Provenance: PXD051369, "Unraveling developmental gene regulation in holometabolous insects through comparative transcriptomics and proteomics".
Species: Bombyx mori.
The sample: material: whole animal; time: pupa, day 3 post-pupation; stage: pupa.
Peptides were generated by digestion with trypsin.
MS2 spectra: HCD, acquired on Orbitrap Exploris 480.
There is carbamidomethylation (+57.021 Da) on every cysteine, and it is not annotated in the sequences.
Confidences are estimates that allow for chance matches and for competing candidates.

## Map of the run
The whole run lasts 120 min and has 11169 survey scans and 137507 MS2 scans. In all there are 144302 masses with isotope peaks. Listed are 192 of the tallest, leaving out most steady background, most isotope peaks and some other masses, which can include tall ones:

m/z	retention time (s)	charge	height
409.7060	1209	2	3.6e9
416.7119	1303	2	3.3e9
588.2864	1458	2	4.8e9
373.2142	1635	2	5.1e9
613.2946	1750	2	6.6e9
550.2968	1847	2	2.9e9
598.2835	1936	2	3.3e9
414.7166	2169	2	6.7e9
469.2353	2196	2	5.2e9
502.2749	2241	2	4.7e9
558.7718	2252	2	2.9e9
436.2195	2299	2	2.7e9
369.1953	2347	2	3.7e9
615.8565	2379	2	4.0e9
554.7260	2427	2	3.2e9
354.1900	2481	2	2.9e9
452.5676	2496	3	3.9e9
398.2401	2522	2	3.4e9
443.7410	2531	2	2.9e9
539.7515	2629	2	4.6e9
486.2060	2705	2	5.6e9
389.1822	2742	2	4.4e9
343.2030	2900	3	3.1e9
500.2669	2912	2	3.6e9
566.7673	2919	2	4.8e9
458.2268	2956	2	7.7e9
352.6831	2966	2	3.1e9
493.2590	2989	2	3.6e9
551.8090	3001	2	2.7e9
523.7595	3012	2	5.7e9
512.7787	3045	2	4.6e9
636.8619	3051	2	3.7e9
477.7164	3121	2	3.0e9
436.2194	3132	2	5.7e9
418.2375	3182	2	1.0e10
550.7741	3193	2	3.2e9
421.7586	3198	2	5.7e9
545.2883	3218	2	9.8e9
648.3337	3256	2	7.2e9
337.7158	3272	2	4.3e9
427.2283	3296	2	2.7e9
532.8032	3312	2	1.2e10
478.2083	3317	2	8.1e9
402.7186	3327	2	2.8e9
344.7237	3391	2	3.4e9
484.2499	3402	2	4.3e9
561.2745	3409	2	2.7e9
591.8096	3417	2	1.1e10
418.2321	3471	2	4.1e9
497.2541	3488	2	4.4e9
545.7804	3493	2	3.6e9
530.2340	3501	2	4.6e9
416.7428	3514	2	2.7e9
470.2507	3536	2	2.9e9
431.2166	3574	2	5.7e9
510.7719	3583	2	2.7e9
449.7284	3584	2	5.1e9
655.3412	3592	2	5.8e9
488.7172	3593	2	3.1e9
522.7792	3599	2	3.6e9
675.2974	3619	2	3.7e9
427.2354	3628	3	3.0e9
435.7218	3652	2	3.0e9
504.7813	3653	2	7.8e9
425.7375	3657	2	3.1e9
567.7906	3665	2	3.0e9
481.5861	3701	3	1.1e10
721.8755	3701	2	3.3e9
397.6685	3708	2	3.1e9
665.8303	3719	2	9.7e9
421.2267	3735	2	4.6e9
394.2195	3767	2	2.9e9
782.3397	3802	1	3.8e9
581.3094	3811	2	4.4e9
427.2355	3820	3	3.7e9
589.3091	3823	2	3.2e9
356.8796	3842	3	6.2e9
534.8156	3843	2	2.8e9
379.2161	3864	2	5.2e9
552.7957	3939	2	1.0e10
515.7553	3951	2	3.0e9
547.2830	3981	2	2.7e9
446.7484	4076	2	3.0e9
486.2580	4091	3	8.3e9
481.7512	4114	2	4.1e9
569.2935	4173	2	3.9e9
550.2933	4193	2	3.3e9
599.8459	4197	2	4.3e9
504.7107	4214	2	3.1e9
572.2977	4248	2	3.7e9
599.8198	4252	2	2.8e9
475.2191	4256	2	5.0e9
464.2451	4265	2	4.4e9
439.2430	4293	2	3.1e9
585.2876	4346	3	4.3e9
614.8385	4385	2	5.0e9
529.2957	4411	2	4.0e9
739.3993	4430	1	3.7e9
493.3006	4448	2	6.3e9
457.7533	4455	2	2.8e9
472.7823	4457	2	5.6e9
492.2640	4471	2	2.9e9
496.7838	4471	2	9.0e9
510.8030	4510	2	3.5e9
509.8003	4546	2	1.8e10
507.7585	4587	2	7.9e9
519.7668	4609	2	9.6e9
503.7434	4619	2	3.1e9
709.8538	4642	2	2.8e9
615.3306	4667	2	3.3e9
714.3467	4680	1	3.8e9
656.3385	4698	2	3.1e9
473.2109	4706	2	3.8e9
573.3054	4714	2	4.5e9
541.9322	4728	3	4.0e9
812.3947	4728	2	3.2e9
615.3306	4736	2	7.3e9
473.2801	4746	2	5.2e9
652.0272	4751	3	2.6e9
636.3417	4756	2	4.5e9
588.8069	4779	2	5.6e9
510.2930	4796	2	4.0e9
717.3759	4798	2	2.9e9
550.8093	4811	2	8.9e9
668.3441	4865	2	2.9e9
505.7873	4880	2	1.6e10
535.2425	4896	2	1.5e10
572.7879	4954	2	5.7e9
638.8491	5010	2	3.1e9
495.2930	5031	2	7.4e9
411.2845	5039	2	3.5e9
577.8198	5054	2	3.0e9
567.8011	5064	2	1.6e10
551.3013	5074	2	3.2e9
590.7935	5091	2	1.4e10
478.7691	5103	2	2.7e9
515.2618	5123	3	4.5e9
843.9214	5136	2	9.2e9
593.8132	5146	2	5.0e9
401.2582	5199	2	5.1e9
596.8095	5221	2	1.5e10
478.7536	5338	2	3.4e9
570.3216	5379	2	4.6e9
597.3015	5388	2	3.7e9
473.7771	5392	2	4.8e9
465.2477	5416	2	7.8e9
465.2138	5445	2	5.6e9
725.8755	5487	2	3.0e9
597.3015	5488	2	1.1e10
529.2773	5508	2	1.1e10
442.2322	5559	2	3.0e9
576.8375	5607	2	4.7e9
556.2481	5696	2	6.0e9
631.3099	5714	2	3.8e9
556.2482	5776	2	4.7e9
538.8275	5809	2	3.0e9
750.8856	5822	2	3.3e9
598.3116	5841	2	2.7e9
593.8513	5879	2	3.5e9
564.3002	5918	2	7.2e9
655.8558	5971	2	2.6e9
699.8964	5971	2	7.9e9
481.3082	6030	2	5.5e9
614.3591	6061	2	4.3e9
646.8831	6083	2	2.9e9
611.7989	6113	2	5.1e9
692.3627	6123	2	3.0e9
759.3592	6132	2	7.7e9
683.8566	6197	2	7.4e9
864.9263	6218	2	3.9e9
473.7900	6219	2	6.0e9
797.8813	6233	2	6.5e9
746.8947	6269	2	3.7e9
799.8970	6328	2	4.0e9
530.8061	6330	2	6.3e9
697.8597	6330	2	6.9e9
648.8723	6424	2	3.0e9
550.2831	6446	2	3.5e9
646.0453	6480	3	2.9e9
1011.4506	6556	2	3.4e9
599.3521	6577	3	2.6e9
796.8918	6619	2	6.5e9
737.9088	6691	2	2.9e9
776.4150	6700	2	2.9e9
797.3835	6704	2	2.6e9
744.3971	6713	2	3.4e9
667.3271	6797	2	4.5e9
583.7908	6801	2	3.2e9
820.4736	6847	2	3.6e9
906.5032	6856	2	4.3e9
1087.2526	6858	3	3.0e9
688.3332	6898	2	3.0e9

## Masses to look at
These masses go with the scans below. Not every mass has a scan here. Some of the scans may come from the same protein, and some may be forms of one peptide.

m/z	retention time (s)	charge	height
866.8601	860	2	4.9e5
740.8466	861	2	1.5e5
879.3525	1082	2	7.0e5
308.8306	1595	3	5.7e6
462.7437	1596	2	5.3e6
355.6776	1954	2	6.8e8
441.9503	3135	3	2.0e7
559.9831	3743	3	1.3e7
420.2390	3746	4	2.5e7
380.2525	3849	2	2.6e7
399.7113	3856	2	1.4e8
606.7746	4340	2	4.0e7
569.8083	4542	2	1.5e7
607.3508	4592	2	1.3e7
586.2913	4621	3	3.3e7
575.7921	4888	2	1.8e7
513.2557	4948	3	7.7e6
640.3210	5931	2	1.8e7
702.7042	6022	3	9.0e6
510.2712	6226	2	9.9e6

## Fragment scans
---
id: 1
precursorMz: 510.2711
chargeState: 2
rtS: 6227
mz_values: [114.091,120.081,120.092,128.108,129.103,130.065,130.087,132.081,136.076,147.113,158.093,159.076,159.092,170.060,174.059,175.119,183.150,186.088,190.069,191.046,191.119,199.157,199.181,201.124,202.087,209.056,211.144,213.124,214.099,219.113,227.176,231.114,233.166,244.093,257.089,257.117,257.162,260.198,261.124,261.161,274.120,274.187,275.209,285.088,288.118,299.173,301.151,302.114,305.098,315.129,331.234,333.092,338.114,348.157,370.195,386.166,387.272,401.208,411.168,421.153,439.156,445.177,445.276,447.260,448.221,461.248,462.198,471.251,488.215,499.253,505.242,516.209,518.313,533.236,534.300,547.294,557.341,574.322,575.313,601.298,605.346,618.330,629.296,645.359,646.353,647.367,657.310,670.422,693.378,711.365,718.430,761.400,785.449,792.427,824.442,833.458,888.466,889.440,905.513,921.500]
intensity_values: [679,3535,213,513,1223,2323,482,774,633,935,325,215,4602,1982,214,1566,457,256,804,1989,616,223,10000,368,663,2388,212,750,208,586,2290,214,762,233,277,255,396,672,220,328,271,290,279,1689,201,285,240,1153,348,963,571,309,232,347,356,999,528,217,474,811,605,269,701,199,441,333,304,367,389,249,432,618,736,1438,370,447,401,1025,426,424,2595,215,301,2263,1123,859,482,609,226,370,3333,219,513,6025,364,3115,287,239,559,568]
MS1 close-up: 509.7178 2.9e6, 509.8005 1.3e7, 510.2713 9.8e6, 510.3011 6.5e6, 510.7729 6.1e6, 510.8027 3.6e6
Plausible peptides:
- WDLSMIVR (firm, 99%)
Source protein: Uncharacterized protein (A0A8R2ANH9)
Fragment matches: [(159.092, "immonium W"), (718.430, "y6"), (833.458, "y7"), (605.346, "y5"), (175.119, "y1"), (302.114, "b2"), (518.313, "y4"), (387.272, "y3"), (257.162, "y2-NH3"), (158.093, "y1-NH3"), (274.187, "y2"), (274.120, "a2")]
Probable second peptide in the scan: LIFAENAIK, charge 2, m/z 509.80; its peaks: y1 147.113, b2 227.176, y2 260.198, y3 331.234, y4 445.276, b5 574.322, y6 645.359, y7 792.427, y8 905.513

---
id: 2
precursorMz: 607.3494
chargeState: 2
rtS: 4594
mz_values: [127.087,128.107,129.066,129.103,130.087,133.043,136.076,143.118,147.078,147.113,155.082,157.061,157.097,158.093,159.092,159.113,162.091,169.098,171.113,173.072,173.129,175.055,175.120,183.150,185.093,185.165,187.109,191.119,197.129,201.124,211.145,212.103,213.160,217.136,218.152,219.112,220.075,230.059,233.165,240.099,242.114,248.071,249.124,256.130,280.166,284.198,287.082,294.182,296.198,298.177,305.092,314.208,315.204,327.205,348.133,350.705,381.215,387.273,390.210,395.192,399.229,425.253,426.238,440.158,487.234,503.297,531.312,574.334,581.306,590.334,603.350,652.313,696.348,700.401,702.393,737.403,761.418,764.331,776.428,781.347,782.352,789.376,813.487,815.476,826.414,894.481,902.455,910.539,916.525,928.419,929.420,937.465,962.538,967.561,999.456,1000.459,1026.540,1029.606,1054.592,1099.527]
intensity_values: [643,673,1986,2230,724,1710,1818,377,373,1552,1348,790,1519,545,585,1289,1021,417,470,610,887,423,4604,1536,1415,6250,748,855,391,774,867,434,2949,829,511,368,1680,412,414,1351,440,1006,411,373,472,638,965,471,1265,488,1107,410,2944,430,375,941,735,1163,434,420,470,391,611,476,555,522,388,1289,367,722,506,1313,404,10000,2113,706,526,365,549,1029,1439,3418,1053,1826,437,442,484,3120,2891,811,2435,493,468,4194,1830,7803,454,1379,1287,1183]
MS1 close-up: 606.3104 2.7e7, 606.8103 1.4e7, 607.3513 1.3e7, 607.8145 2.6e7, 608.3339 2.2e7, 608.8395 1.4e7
Plausible peptides:
- SPLTLQALSQR (firm, 99%)
Source protein: Rho GTPase-activating protein 26 (A0A8R2M155)
Fragment matches: [(175.120, "y1"), (916.525, "y8"), (702.393, "y6"), (815.476, "y7"), (157.097, "a2"), (185.093, "b2"), (1029.606, "y9"), (574.334, "y5"), (381.215, "b4-H2O"), (158.093, "y1-NH3"), (503.297, "y4"), (298.177, "b3"), (280.166, "b3-H2O"), (399.229, "b4"), (390.210, "y3")]
Probable second peptide in the scan: CSGPLPTDVLR, charge 2, m/z 607.81; its peaks: b2 248.071, b3 305.092, y3 387.273, y5 603.350, y6 700.401, y7 813.487, y8 910.539, y9 967.561, y10 1054.592

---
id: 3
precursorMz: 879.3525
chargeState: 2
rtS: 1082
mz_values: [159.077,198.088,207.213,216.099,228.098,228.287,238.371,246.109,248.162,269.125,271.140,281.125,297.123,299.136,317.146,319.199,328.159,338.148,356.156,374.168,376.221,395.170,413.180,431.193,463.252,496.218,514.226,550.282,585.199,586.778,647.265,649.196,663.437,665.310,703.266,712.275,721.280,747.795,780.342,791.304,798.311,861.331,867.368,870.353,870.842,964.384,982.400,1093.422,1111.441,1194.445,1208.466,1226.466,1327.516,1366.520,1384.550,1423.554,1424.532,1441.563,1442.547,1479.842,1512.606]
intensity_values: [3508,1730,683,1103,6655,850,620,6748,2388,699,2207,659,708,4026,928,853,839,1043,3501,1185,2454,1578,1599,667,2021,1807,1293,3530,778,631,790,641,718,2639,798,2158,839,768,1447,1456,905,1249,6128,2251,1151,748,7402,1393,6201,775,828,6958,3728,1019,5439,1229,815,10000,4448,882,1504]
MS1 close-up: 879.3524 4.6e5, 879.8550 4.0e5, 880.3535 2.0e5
Plausible peptides:
- TGSAGGTDEDSDDSSGATK (firm, 99%)
Source protein: Sericin 3 (Ser3, A8CEQ1)
Fragment matches: [(1441.563, "y15"), (982.400, "y10"), (1226.466, "y12"), (246.109, "b3"), (228.098, "b3-H2O"), (1111.441, "y11"), (867.368, "y9"), (1384.550, "y14"), (299.136, "b4-H2O"), (1327.516, "y13"), (550.282, "y6"), (159.077, "b2"), (356.156, "b5-H2O"), (665.310, "y7"), (376.221, "y4"), (248.162, "y2"), (870.353, "prec-H2O^2+"), (712.275, "y15-H2O^2+"), (463.252, "y5"), (198.088, "internal-GSA-H2O"), (413.180, "b6-H2O"), (1512.606, "y16"), (791.304, "y17-H2O^2+"), (780.342, "y8"), (1093.422, "y11-H2O"), (514.226, "b7-H2O"), (1423.554, "y15-H2O"), (374.168, "b5"), (870.842, "prec-NH3^2+"), (216.099, "internal-GSA"), (1366.520, "y14-H2O"), (317.146, "b4"), (319.199, "y3"), (721.280, "y15^2+"), (1208.466, "y12-H2O"), (1424.532, "y15-NH3"), (647.265, "b8"), (747.795, "y16-H2O^2+"), (964.384, "y10-H2O"), (431.193, "b6")]

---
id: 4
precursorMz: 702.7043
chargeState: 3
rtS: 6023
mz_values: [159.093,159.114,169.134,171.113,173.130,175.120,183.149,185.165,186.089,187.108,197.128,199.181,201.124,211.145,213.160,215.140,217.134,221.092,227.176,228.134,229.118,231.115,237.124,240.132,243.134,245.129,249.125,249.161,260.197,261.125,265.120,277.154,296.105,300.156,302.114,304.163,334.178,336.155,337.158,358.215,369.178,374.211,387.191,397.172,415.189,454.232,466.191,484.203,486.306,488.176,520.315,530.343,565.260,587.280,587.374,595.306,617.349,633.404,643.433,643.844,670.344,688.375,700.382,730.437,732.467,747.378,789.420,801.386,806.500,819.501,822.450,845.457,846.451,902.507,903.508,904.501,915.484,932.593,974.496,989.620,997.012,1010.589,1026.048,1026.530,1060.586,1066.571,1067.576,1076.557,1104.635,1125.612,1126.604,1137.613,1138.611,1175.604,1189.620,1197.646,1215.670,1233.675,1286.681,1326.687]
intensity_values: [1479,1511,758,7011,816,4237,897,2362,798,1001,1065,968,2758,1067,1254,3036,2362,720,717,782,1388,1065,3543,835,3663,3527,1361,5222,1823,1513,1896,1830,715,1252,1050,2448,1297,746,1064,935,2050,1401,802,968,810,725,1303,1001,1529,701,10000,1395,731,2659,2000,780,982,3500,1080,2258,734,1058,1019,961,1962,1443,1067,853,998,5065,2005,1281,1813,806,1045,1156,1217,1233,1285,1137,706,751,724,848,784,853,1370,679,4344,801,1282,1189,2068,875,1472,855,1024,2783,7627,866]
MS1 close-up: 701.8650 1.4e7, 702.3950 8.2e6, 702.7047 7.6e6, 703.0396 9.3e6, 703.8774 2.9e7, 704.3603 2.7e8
Plausible peptides:
- IYGEPFLPSKEDLMPLTR (firm, 99%)
Source protein: Uncharacterized protein (A0A8R2ANH9)
Fragment matches: [(1286.681, "y11"), (249.161, "a2"), (175.120, "y1"), (643.844, "y11^2+"), (822.450, "y14^2+"), (277.154, "b2"), (486.306, "y4"), (1189.620, "y10"), (334.178, "b3"), (974.496, "y8"), (845.457, "y7"), (915.484, "y16^2+"), (700.382, "y12^2+"), (617.349, "y5"), (730.437, "y6"), (358.215, "internal-PFL"), (595.306, "y10^2+"), (670.344, "internal-PSKEDL"), (997.012, "y17^2+")]

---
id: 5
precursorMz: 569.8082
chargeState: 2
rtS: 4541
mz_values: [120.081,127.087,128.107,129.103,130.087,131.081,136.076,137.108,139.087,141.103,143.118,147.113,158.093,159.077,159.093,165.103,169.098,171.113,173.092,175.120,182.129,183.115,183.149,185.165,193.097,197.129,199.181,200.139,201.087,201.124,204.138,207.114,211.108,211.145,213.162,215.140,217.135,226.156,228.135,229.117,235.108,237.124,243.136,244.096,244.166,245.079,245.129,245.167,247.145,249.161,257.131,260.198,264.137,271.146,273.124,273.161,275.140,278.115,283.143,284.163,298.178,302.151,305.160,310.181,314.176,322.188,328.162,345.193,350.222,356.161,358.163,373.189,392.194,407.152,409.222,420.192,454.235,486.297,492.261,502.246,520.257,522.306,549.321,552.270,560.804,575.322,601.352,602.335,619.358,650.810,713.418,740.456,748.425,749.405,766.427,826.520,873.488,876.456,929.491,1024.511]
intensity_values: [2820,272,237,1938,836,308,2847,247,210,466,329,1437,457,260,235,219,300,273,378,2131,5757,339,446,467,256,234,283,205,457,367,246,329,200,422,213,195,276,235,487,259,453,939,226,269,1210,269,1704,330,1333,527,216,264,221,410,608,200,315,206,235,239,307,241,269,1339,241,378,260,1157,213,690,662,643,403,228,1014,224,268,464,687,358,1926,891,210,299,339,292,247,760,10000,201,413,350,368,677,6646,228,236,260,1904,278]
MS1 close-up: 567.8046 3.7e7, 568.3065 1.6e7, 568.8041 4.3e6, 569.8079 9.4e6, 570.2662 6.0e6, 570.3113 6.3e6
Plausible peptides:
- FPGAFVMNKK (speculative, 35%)
Source protein: Uncharacterized protein (A0A8R2ANH9), if the peptide is right
Fragment matches: [(619.358, "y5"), (766.427, "y6"), (120.081, "immonium F"), (129.103, "y1-H2O"), (520.257, "b5"), (245.129, "b2"), (147.113, "y1"), (310.181, "y5^2+"), (247.145, "internal-FV"), (345.193, "a4"), (130.087, "y1-NH3"), (602.335, "y5-NH3"), (492.261, "a5"), (749.405, "y6-NH3"), (373.189, "b4"), (502.246, "b5-H2O"), (560.804, "prec-H2O^2+"), (217.135, "a2"), (302.151, "b3")]

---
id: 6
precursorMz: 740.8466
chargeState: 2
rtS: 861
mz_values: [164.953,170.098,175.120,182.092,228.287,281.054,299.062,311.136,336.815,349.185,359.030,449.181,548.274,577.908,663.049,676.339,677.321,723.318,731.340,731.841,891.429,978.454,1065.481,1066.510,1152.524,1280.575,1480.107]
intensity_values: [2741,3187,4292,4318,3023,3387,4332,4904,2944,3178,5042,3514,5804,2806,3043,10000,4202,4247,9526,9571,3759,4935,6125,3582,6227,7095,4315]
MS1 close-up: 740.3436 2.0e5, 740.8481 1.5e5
Plausible peptides:
- QAQSSSSQQAQSSR isolated at M+1 (firm, 99%)
Source protein: Sericin 3 (Ser3, A8CEQ1)
Fragment matches: [(676.339, "y6"), (731.841, "prec-NH3^2+"), (731.340, "prec-H2O^2+"), (1280.575, "y12"), (1152.524, "y11"), (1065.481, "y10"), (548.274, "y5"), (978.454, "y9"), (311.136, "b3-NH3"), (182.092, "b2-H2O"), (175.120, "y1"), (891.429, "y8"), (349.185, "y3")]

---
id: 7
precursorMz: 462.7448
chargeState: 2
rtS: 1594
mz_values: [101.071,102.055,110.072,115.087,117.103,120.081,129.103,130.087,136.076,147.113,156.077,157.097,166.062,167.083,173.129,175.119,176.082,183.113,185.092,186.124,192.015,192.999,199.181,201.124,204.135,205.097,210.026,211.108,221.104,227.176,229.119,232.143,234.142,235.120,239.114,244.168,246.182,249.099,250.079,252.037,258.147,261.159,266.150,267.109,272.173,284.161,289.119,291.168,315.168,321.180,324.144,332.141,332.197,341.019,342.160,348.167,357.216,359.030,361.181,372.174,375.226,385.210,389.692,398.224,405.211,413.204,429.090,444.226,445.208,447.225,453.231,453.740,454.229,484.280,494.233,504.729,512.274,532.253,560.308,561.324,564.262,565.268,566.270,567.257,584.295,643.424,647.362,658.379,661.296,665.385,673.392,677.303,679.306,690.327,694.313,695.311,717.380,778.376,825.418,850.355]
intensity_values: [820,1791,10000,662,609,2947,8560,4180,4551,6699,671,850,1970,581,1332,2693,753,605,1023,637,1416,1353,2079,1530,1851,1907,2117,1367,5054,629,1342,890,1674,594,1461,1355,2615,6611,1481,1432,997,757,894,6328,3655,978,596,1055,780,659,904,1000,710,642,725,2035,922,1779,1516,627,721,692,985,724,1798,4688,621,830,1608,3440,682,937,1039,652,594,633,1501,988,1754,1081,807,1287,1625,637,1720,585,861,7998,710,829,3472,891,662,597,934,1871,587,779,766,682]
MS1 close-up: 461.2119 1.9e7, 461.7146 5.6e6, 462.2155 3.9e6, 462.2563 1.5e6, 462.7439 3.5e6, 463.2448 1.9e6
Plausible peptides:
- EHPSVEVK (firm, 99%)
Source protein: Uncharacterized protein (A0A8R2AM72)
Fragment matches: [(110.072, "immonium H"), (129.103, "y1-H2O"), (658.379, "y6"), (147.113, "y1"), (249.099, "b2-H2O"), (267.109, "b2"), (413.204, "internal-PSVE"), (130.087, "y1-NH3"), (246.182, "y2"), (102.055, "a1"), (512.274, "internal-PSVEV"), (239.114, "a2"), (561.324, "y5"), (454.229, "prec-NH3^2+"), (532.253, "b5-H2O"), (389.692, "b7^2+"), (284.161, "internal-PSV"), (453.740, "prec-H2O^2+"), (357.216, "y3-H2O"), (266.150, "internal-PSV-H2O"), (778.376, "b7"), (398.224, "y7^2+"), (375.226, "y3"), (661.296, "b6-H2O"), (679.306, "b6"), (321.180, "y6-NH3^2+")]

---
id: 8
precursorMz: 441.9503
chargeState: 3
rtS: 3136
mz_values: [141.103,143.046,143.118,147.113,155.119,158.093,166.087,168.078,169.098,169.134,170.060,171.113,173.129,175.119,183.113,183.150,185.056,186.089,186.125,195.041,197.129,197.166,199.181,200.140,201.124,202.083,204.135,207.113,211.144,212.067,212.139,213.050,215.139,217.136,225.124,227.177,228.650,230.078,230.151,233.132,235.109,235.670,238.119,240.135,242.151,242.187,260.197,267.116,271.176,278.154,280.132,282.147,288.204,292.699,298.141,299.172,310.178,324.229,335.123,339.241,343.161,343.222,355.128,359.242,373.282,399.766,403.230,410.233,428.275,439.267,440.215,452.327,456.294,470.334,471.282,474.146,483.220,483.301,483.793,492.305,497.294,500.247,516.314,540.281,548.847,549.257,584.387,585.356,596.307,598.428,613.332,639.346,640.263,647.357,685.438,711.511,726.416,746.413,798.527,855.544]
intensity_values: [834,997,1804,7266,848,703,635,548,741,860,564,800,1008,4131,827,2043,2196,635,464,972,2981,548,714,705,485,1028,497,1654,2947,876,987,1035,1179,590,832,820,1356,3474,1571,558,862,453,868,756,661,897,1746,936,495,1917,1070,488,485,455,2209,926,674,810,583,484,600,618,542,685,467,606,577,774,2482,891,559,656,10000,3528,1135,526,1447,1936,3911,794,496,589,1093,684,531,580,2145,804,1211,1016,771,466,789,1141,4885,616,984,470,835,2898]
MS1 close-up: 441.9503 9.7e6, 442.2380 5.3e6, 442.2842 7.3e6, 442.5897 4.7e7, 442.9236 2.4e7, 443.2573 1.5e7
Plausible peptides:
- KQENILKPLIK (firm, 99%)
Source protein: Uncharacterized protein (A0A8R2AM72)
Fragment matches: [(147.113, "y1"), (470.334, "y4"), (260.197, "y2"), (483.220, "b4-NH3"), (596.307, "b5-NH3"), (598.428, "y5"), (726.416, "b6"), (242.187, "y2-H2O"), (613.332, "b5"), (240.135, "b2-NH3"), (452.327, "y4-H2O"), (711.511, "y6"), (500.247, "b4"), (373.282, "y3"), (235.670, "y4^2+")]

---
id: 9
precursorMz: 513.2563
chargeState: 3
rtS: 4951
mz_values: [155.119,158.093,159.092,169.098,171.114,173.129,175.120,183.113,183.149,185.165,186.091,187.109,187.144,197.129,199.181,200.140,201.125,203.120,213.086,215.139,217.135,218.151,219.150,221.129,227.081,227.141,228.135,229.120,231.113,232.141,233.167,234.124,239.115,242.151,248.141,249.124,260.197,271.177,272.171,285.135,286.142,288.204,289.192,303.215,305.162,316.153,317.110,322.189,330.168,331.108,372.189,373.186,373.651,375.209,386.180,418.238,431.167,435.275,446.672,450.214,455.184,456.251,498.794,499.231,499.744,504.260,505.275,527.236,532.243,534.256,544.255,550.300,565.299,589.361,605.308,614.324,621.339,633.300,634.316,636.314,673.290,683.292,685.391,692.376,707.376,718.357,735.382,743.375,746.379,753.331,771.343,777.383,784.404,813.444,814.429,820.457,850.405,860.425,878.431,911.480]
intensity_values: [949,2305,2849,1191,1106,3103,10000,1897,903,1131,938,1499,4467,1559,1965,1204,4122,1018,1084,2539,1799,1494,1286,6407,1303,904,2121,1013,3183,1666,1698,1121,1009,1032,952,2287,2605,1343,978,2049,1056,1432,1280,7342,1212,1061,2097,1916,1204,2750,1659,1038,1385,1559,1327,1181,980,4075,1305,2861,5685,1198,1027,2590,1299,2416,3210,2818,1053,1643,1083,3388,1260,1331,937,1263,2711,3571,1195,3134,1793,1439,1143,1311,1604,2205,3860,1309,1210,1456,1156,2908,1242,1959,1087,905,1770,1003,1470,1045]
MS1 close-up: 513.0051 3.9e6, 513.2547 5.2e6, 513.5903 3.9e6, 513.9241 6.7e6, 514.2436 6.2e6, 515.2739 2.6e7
Plausible peptides:
- QFVFHTPDFEAAK isolated at M+1 (fair, 70%)
Source protein: Acyl-coenzyme A oxidase (A0A8R2LY50), if the peptide is right
Fragment matches: [(201.125, "y2-NH3"), (777.383, "y7"), (499.231, "y9-H2O^2+"), (504.260, "b4-H2O"), (372.189, "b6-NH3^2+"), (375.209, "b3"), (218.151, "y2"), (878.431, "y8"), (271.177, "y3-H2O"), (499.744, "y9-NH3^2+"), (289.192, "y3"), (565.299, "y5"), (200.140, "y2-H2O"), (330.168, "b5^2+"), (418.238, "y4"), (860.425, "y8-H2O"), (248.141, "a2")]

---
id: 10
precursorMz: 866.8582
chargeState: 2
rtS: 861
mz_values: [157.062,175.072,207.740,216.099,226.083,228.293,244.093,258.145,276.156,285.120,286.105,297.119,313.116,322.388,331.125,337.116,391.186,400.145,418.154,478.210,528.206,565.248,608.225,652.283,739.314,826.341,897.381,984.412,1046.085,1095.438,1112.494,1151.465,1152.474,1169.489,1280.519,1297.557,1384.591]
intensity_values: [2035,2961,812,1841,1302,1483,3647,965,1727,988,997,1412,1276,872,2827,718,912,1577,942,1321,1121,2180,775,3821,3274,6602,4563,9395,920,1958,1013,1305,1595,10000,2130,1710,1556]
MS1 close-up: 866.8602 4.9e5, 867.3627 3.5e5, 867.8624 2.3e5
Plausible peptides:
- SSSSSQGQSASSSSSDEK (firm, 99%)
Source protein: Sericin 3 (Ser3, A8CEQ1)
Fragment matches: [(1169.489, "y12"), (984.412, "y10"), (826.341, "y8"), (897.381, "y9"), (652.283, "y6"), (244.093, "b3-H2O"), (739.314, "y7"), (175.072, "b2"), (331.125, "b4-H2O"), (565.248, "y5"), (1280.519, "y13-NH3"), (157.062, "b2-H2O"), (1095.438, "y11-NH3"), (216.099, "internal-SQ"), (276.156, "y2"), (1297.557, "y13"), (1152.474, "y12-NH3"), (1384.591, "y14"), (478.210, "y4"), (1151.465, "b13-NH3"), (258.145, "y2-H2O"), (418.154, "b5-H2O"), (391.186, "y3")]

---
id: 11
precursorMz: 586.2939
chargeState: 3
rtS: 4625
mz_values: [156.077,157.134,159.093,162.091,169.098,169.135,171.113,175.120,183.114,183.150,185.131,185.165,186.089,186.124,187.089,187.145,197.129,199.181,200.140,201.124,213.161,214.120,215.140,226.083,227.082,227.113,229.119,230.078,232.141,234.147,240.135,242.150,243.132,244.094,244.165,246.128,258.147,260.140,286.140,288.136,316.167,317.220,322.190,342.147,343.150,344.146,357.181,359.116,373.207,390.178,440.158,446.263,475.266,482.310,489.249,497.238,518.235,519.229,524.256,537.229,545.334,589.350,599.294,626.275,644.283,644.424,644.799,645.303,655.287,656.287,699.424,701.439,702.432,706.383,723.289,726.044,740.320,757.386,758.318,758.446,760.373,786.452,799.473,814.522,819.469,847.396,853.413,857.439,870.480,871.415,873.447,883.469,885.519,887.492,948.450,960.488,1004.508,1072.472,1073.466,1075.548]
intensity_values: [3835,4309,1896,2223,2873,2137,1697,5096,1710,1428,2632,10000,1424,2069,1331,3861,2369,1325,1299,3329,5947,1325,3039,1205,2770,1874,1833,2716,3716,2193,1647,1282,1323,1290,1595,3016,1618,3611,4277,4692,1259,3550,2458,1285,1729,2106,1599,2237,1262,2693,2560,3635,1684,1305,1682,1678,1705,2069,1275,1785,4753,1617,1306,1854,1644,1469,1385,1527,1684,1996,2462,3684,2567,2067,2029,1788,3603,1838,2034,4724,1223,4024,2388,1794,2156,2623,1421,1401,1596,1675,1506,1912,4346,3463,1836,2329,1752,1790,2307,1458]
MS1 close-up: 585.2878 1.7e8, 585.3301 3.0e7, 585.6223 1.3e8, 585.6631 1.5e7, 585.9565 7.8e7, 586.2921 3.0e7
Plausible peptides: unknown

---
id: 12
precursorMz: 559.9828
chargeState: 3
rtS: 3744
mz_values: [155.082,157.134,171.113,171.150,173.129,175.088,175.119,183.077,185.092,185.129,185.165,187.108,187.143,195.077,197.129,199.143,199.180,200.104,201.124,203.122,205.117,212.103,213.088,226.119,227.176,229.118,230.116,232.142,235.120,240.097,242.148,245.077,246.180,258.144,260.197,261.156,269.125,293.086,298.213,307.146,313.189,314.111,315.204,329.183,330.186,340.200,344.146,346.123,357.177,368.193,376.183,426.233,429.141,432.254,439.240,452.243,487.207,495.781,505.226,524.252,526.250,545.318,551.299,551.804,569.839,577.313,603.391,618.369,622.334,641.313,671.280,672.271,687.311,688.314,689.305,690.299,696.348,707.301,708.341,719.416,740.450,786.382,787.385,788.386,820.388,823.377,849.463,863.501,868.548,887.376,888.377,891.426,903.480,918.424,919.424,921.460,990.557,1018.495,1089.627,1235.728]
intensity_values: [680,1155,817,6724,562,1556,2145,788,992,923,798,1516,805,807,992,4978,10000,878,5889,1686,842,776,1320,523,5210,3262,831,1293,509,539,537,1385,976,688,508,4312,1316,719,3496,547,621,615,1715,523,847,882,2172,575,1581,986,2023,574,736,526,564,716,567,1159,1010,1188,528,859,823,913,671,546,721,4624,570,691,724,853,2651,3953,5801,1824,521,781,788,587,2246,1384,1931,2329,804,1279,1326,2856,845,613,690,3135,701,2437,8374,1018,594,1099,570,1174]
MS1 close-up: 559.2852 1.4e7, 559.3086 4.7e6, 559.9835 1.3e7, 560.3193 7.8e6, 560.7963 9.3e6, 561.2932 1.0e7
Plausible peptides:
- VEDVPGNVKPHFLVK (good, 90%)
Source protein: Uncharacterized protein (A0A8R2AM72)
Fragment matches: [(201.124, "a2"), (618.369, "y11^2+"), (229.118, "b2"), (740.450, "y6"), (344.146, "b3"), (1235.728, "y11"), (921.460, "b9-NH3"), (246.180, "y2"), (868.548, "y7"), (569.839, "y10^2+")]

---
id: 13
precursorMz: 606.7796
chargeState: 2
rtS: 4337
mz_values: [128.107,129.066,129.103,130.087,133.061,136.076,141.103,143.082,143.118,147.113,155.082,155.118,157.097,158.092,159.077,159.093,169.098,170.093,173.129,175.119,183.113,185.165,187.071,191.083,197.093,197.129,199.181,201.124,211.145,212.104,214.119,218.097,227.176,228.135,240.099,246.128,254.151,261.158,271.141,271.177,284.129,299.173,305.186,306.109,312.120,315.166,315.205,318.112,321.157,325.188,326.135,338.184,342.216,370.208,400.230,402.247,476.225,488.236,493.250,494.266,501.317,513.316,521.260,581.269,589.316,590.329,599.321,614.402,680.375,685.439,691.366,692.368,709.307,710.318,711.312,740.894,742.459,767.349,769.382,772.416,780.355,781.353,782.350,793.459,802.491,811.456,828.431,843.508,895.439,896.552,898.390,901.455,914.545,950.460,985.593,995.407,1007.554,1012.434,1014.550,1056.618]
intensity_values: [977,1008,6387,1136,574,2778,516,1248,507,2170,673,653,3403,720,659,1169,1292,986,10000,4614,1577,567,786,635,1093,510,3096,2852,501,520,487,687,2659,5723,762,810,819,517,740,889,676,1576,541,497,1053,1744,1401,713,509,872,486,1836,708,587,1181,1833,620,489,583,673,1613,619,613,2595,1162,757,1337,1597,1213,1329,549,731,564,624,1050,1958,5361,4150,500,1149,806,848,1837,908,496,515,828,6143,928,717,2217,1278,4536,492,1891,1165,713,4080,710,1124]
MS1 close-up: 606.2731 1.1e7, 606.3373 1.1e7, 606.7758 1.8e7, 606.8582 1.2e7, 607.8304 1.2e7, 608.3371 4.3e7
Plausible peptides:
- SLNMWNEYR (firm, 99%)
Source protein: Uncharacterized protein (A0A8R2AM72)
Fragment matches: [(173.129, "a2"), (175.119, "y1"), (767.349, "y5"), (1012.434, "y7"), (201.124, "b2"), (136.076, "immonium Y"), (581.269, "y4"), (898.390, "y6"), (338.184, "y2"), (315.166, "b3"), (183.113, "b2-H2O"), (159.093, "immonium W"), (995.407, "y7-NH3"), (158.092, "y1-NH3"), (321.157, "y2-NH3")]

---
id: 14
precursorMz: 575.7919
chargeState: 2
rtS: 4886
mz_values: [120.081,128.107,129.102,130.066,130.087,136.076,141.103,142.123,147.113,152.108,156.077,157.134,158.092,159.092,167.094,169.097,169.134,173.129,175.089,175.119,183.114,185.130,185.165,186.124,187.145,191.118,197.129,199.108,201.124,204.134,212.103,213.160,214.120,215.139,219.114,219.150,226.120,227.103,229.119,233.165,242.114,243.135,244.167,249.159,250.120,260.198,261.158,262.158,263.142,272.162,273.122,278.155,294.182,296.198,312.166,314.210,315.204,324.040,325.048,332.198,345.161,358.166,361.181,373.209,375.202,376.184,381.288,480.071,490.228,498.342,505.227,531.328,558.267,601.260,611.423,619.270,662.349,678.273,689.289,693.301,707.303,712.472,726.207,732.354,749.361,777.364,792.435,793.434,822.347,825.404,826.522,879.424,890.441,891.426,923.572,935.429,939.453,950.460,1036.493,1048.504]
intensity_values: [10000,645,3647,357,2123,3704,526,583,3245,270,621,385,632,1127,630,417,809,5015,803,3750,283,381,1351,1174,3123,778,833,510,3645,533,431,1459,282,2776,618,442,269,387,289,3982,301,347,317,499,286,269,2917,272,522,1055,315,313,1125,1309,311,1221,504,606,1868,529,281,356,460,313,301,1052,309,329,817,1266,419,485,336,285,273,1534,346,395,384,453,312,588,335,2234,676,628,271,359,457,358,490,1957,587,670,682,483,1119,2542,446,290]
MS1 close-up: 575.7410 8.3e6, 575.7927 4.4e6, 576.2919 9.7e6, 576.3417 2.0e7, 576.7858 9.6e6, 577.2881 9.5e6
Plausible peptides:
- SLAFLEEADR (firm, 99%)
Source protein: Acyl-coenzyme A oxidase (A0A8R2LY50)
Fragment matches: [(120.081, "immonium F"), (173.129, "a2"), (175.119, "y1"), (201.124, "b2"), (950.460, "y8"), (732.354, "y6"), (879.424, "y7"), (619.270, "y5"), (272.162, "b3"), (490.228, "y4"), (158.092, "y1-NH3"), (332.198, "internal-LAF"), (361.181, "y3"), (358.166, "y6-NH3^2+"), (244.167, "a3"), (273.122, "y2-NH3"), (601.260, "y5-H2O"), (183.114, "b2-H2O")]

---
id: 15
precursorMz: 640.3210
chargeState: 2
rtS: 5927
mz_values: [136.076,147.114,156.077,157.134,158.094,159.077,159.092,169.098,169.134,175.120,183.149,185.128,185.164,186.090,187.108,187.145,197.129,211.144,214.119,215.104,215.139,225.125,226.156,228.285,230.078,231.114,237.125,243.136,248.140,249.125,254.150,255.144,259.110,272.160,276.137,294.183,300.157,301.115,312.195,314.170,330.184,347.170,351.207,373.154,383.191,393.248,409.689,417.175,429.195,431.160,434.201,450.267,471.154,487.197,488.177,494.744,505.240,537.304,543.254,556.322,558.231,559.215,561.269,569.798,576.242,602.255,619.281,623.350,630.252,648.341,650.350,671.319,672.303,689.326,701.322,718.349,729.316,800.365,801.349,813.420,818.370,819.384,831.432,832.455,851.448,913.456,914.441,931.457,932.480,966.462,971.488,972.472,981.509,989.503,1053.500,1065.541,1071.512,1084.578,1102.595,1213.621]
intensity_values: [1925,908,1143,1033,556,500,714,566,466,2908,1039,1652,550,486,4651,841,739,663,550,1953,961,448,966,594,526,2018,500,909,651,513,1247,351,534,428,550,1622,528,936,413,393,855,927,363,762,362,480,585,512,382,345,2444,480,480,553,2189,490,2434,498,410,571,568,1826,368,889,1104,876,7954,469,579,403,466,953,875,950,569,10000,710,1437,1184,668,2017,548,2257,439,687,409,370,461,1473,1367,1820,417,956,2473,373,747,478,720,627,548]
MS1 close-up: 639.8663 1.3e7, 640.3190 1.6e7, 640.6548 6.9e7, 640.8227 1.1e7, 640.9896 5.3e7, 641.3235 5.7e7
Plausible peptides:
- DVVDWQNYLK (good, 90%)
Source protein: Acyl-coenzyme A oxidase (A0A8R2LY50)
Fragment matches: [(187.108, "a2"), (215.104, "b2"), (136.076, "immonium Y"), (966.462, "y7"), (147.114, "y1"), (1065.541, "y8"), (159.092, "immonium W"), (851.448, "y6"), (537.304, "y4"), (648.341, "y5-NH3"), (314.170, "b3"), (429.195, "b4")]
Probable second peptide in the scan: QFNDALELGTIVNASGDR, charge 3, m/z 640.65; its peaks: y1 175.120, b2 276.137, y3 347.170, y4 434.201, y5 505.240, b5 576.242, y6 619.281, b6 689.326, y7 718.349, b7 818.370, y8 831.432, b8 931.457, y9 932.480, y10 989.503, y11 1102.595

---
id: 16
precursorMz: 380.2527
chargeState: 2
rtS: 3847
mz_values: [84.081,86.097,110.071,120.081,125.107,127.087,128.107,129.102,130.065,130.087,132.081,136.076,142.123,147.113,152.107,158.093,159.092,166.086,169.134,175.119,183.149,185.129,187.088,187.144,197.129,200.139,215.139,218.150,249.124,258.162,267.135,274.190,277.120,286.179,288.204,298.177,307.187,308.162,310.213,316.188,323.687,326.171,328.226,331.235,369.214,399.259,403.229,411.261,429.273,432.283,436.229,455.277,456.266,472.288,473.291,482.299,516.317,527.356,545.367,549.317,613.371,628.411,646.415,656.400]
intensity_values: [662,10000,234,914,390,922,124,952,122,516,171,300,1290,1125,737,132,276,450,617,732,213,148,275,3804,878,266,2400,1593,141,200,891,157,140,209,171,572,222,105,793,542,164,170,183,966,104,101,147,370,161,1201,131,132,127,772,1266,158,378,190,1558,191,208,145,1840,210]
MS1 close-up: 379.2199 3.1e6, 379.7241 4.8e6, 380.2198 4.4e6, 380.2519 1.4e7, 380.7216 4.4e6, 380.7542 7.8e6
Plausible peptides:
- LTLTLAK (firm, 99%)
Source protein: Uncharacterized protein (A0A8R2AM72)
Fragment matches: [(86.097, "immonium L/I"), (187.144, "a2"), (215.139, "b2"), (646.415, "y6"), (218.150, "y2"), (545.367, "y5"), (432.283, "y4"), (147.113, "y1"), (331.235, "y3"), (129.102, "y1-H2O"), (197.129, "b2-H2O"), (310.213, "b3-H2O"), (84.081, "immonium K-NH3"), (298.177, "internal-TLT-H2O"), (316.188, "internal-TLT"), (130.087, "y1-NH3"), (411.261, "b4-H2O"), (200.139, "y2-H2O"), (286.179, "internal-TLA"), (527.356, "y5-H2O"), (328.226, "b3"), (429.273, "b4"), (185.129, "internal-LA"), (628.411, "y6-H2O"), (399.259, "internal-LTLA")]

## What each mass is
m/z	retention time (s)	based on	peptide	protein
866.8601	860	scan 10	SSSSSQGQSASSSSSDEK	Ser3
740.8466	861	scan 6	QAQSSSSQQAQSSR isolated at M+1	Ser3
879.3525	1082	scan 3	TGSAGGTDEDSDDSSGATK	Ser3
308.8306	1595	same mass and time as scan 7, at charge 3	EHPSVEVK	Uncharacterized protein (A0A8R2AM72)
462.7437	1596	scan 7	EHPSVEVK	Uncharacterized protein (A0A8R2AM72)
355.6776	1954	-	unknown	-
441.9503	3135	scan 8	KQENILKPLIK	Uncharacterized protein (A0A8R2AM72)
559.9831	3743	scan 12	VEDVPGNVKPHFLVK	Uncharacterized protein (A0A8R2AM72)
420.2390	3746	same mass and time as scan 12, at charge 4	VEDVPGNVKPHFLVK	Uncharacterized protein (A0A8R2AM72)
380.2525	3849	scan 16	LTLTLAK	Uncharacterized protein (A0A8R2AM72)
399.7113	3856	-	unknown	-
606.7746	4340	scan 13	SLNMWNEYR	Uncharacterized protein (A0A8R2AM72)
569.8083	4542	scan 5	FPGAFVMNKK (only a guess)	Uncharacterized protein (A0A8R2ANH9), if the peptide is right
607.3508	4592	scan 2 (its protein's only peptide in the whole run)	SPLTLQALSQR	Rho GTPase-activating protein 26 (A0A8R2M155) (rests on one peptide)
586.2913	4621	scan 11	unknown	-
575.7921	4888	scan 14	SLAFLEEADR	Acyl-coenzyme A oxidase (A0A8R2LY50)
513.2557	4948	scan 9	QFVFHTPDFEAAK isolated at M+1 (uncertain)	Acyl-coenzyme A oxidase (A0A8R2LY50), if the peptide is right
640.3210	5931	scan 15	DVVDWQNYLK	Acyl-coenzyme A oxidase (A0A8R2LY50)
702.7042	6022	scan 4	IYGEPFLPSKEDLMPLTR	Uncharacterized protein (A0A8R2ANH9)
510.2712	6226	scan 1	WDLSMIVR	Uncharacterized protein (A0A8R2ANH9)

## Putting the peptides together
- Scans 1 and 4: 2 peptides of Uncharacterized protein (A0A8R2ANH9). These scans cover residues 13-20 and 302-319 of its 412 residues. Scan 5 may belong here too.
- Scans 3, 6 and 10: 3 peptides of Sericin 3 (Ser3, A8CEQ1). These scans cover residues 155-172, 217-235 and 1100-1113 of its 1271 residues.
- Scans 7, 8, 12, 13 and 16: 5 peptides of Uncharacterized protein (A0A8R2AM72). These scans cover residues 828-842, 932-942, 944-952, 1013-1019 and 1128-1135 of its 1158 residues.
- Scans 14 and 15: 2 peptides of Acyl-coenzyme A oxidase (A0A8R2LY50). These scans cover residues 544-553 and 742-751 of its 754 residues. Scan 9 may belong here too.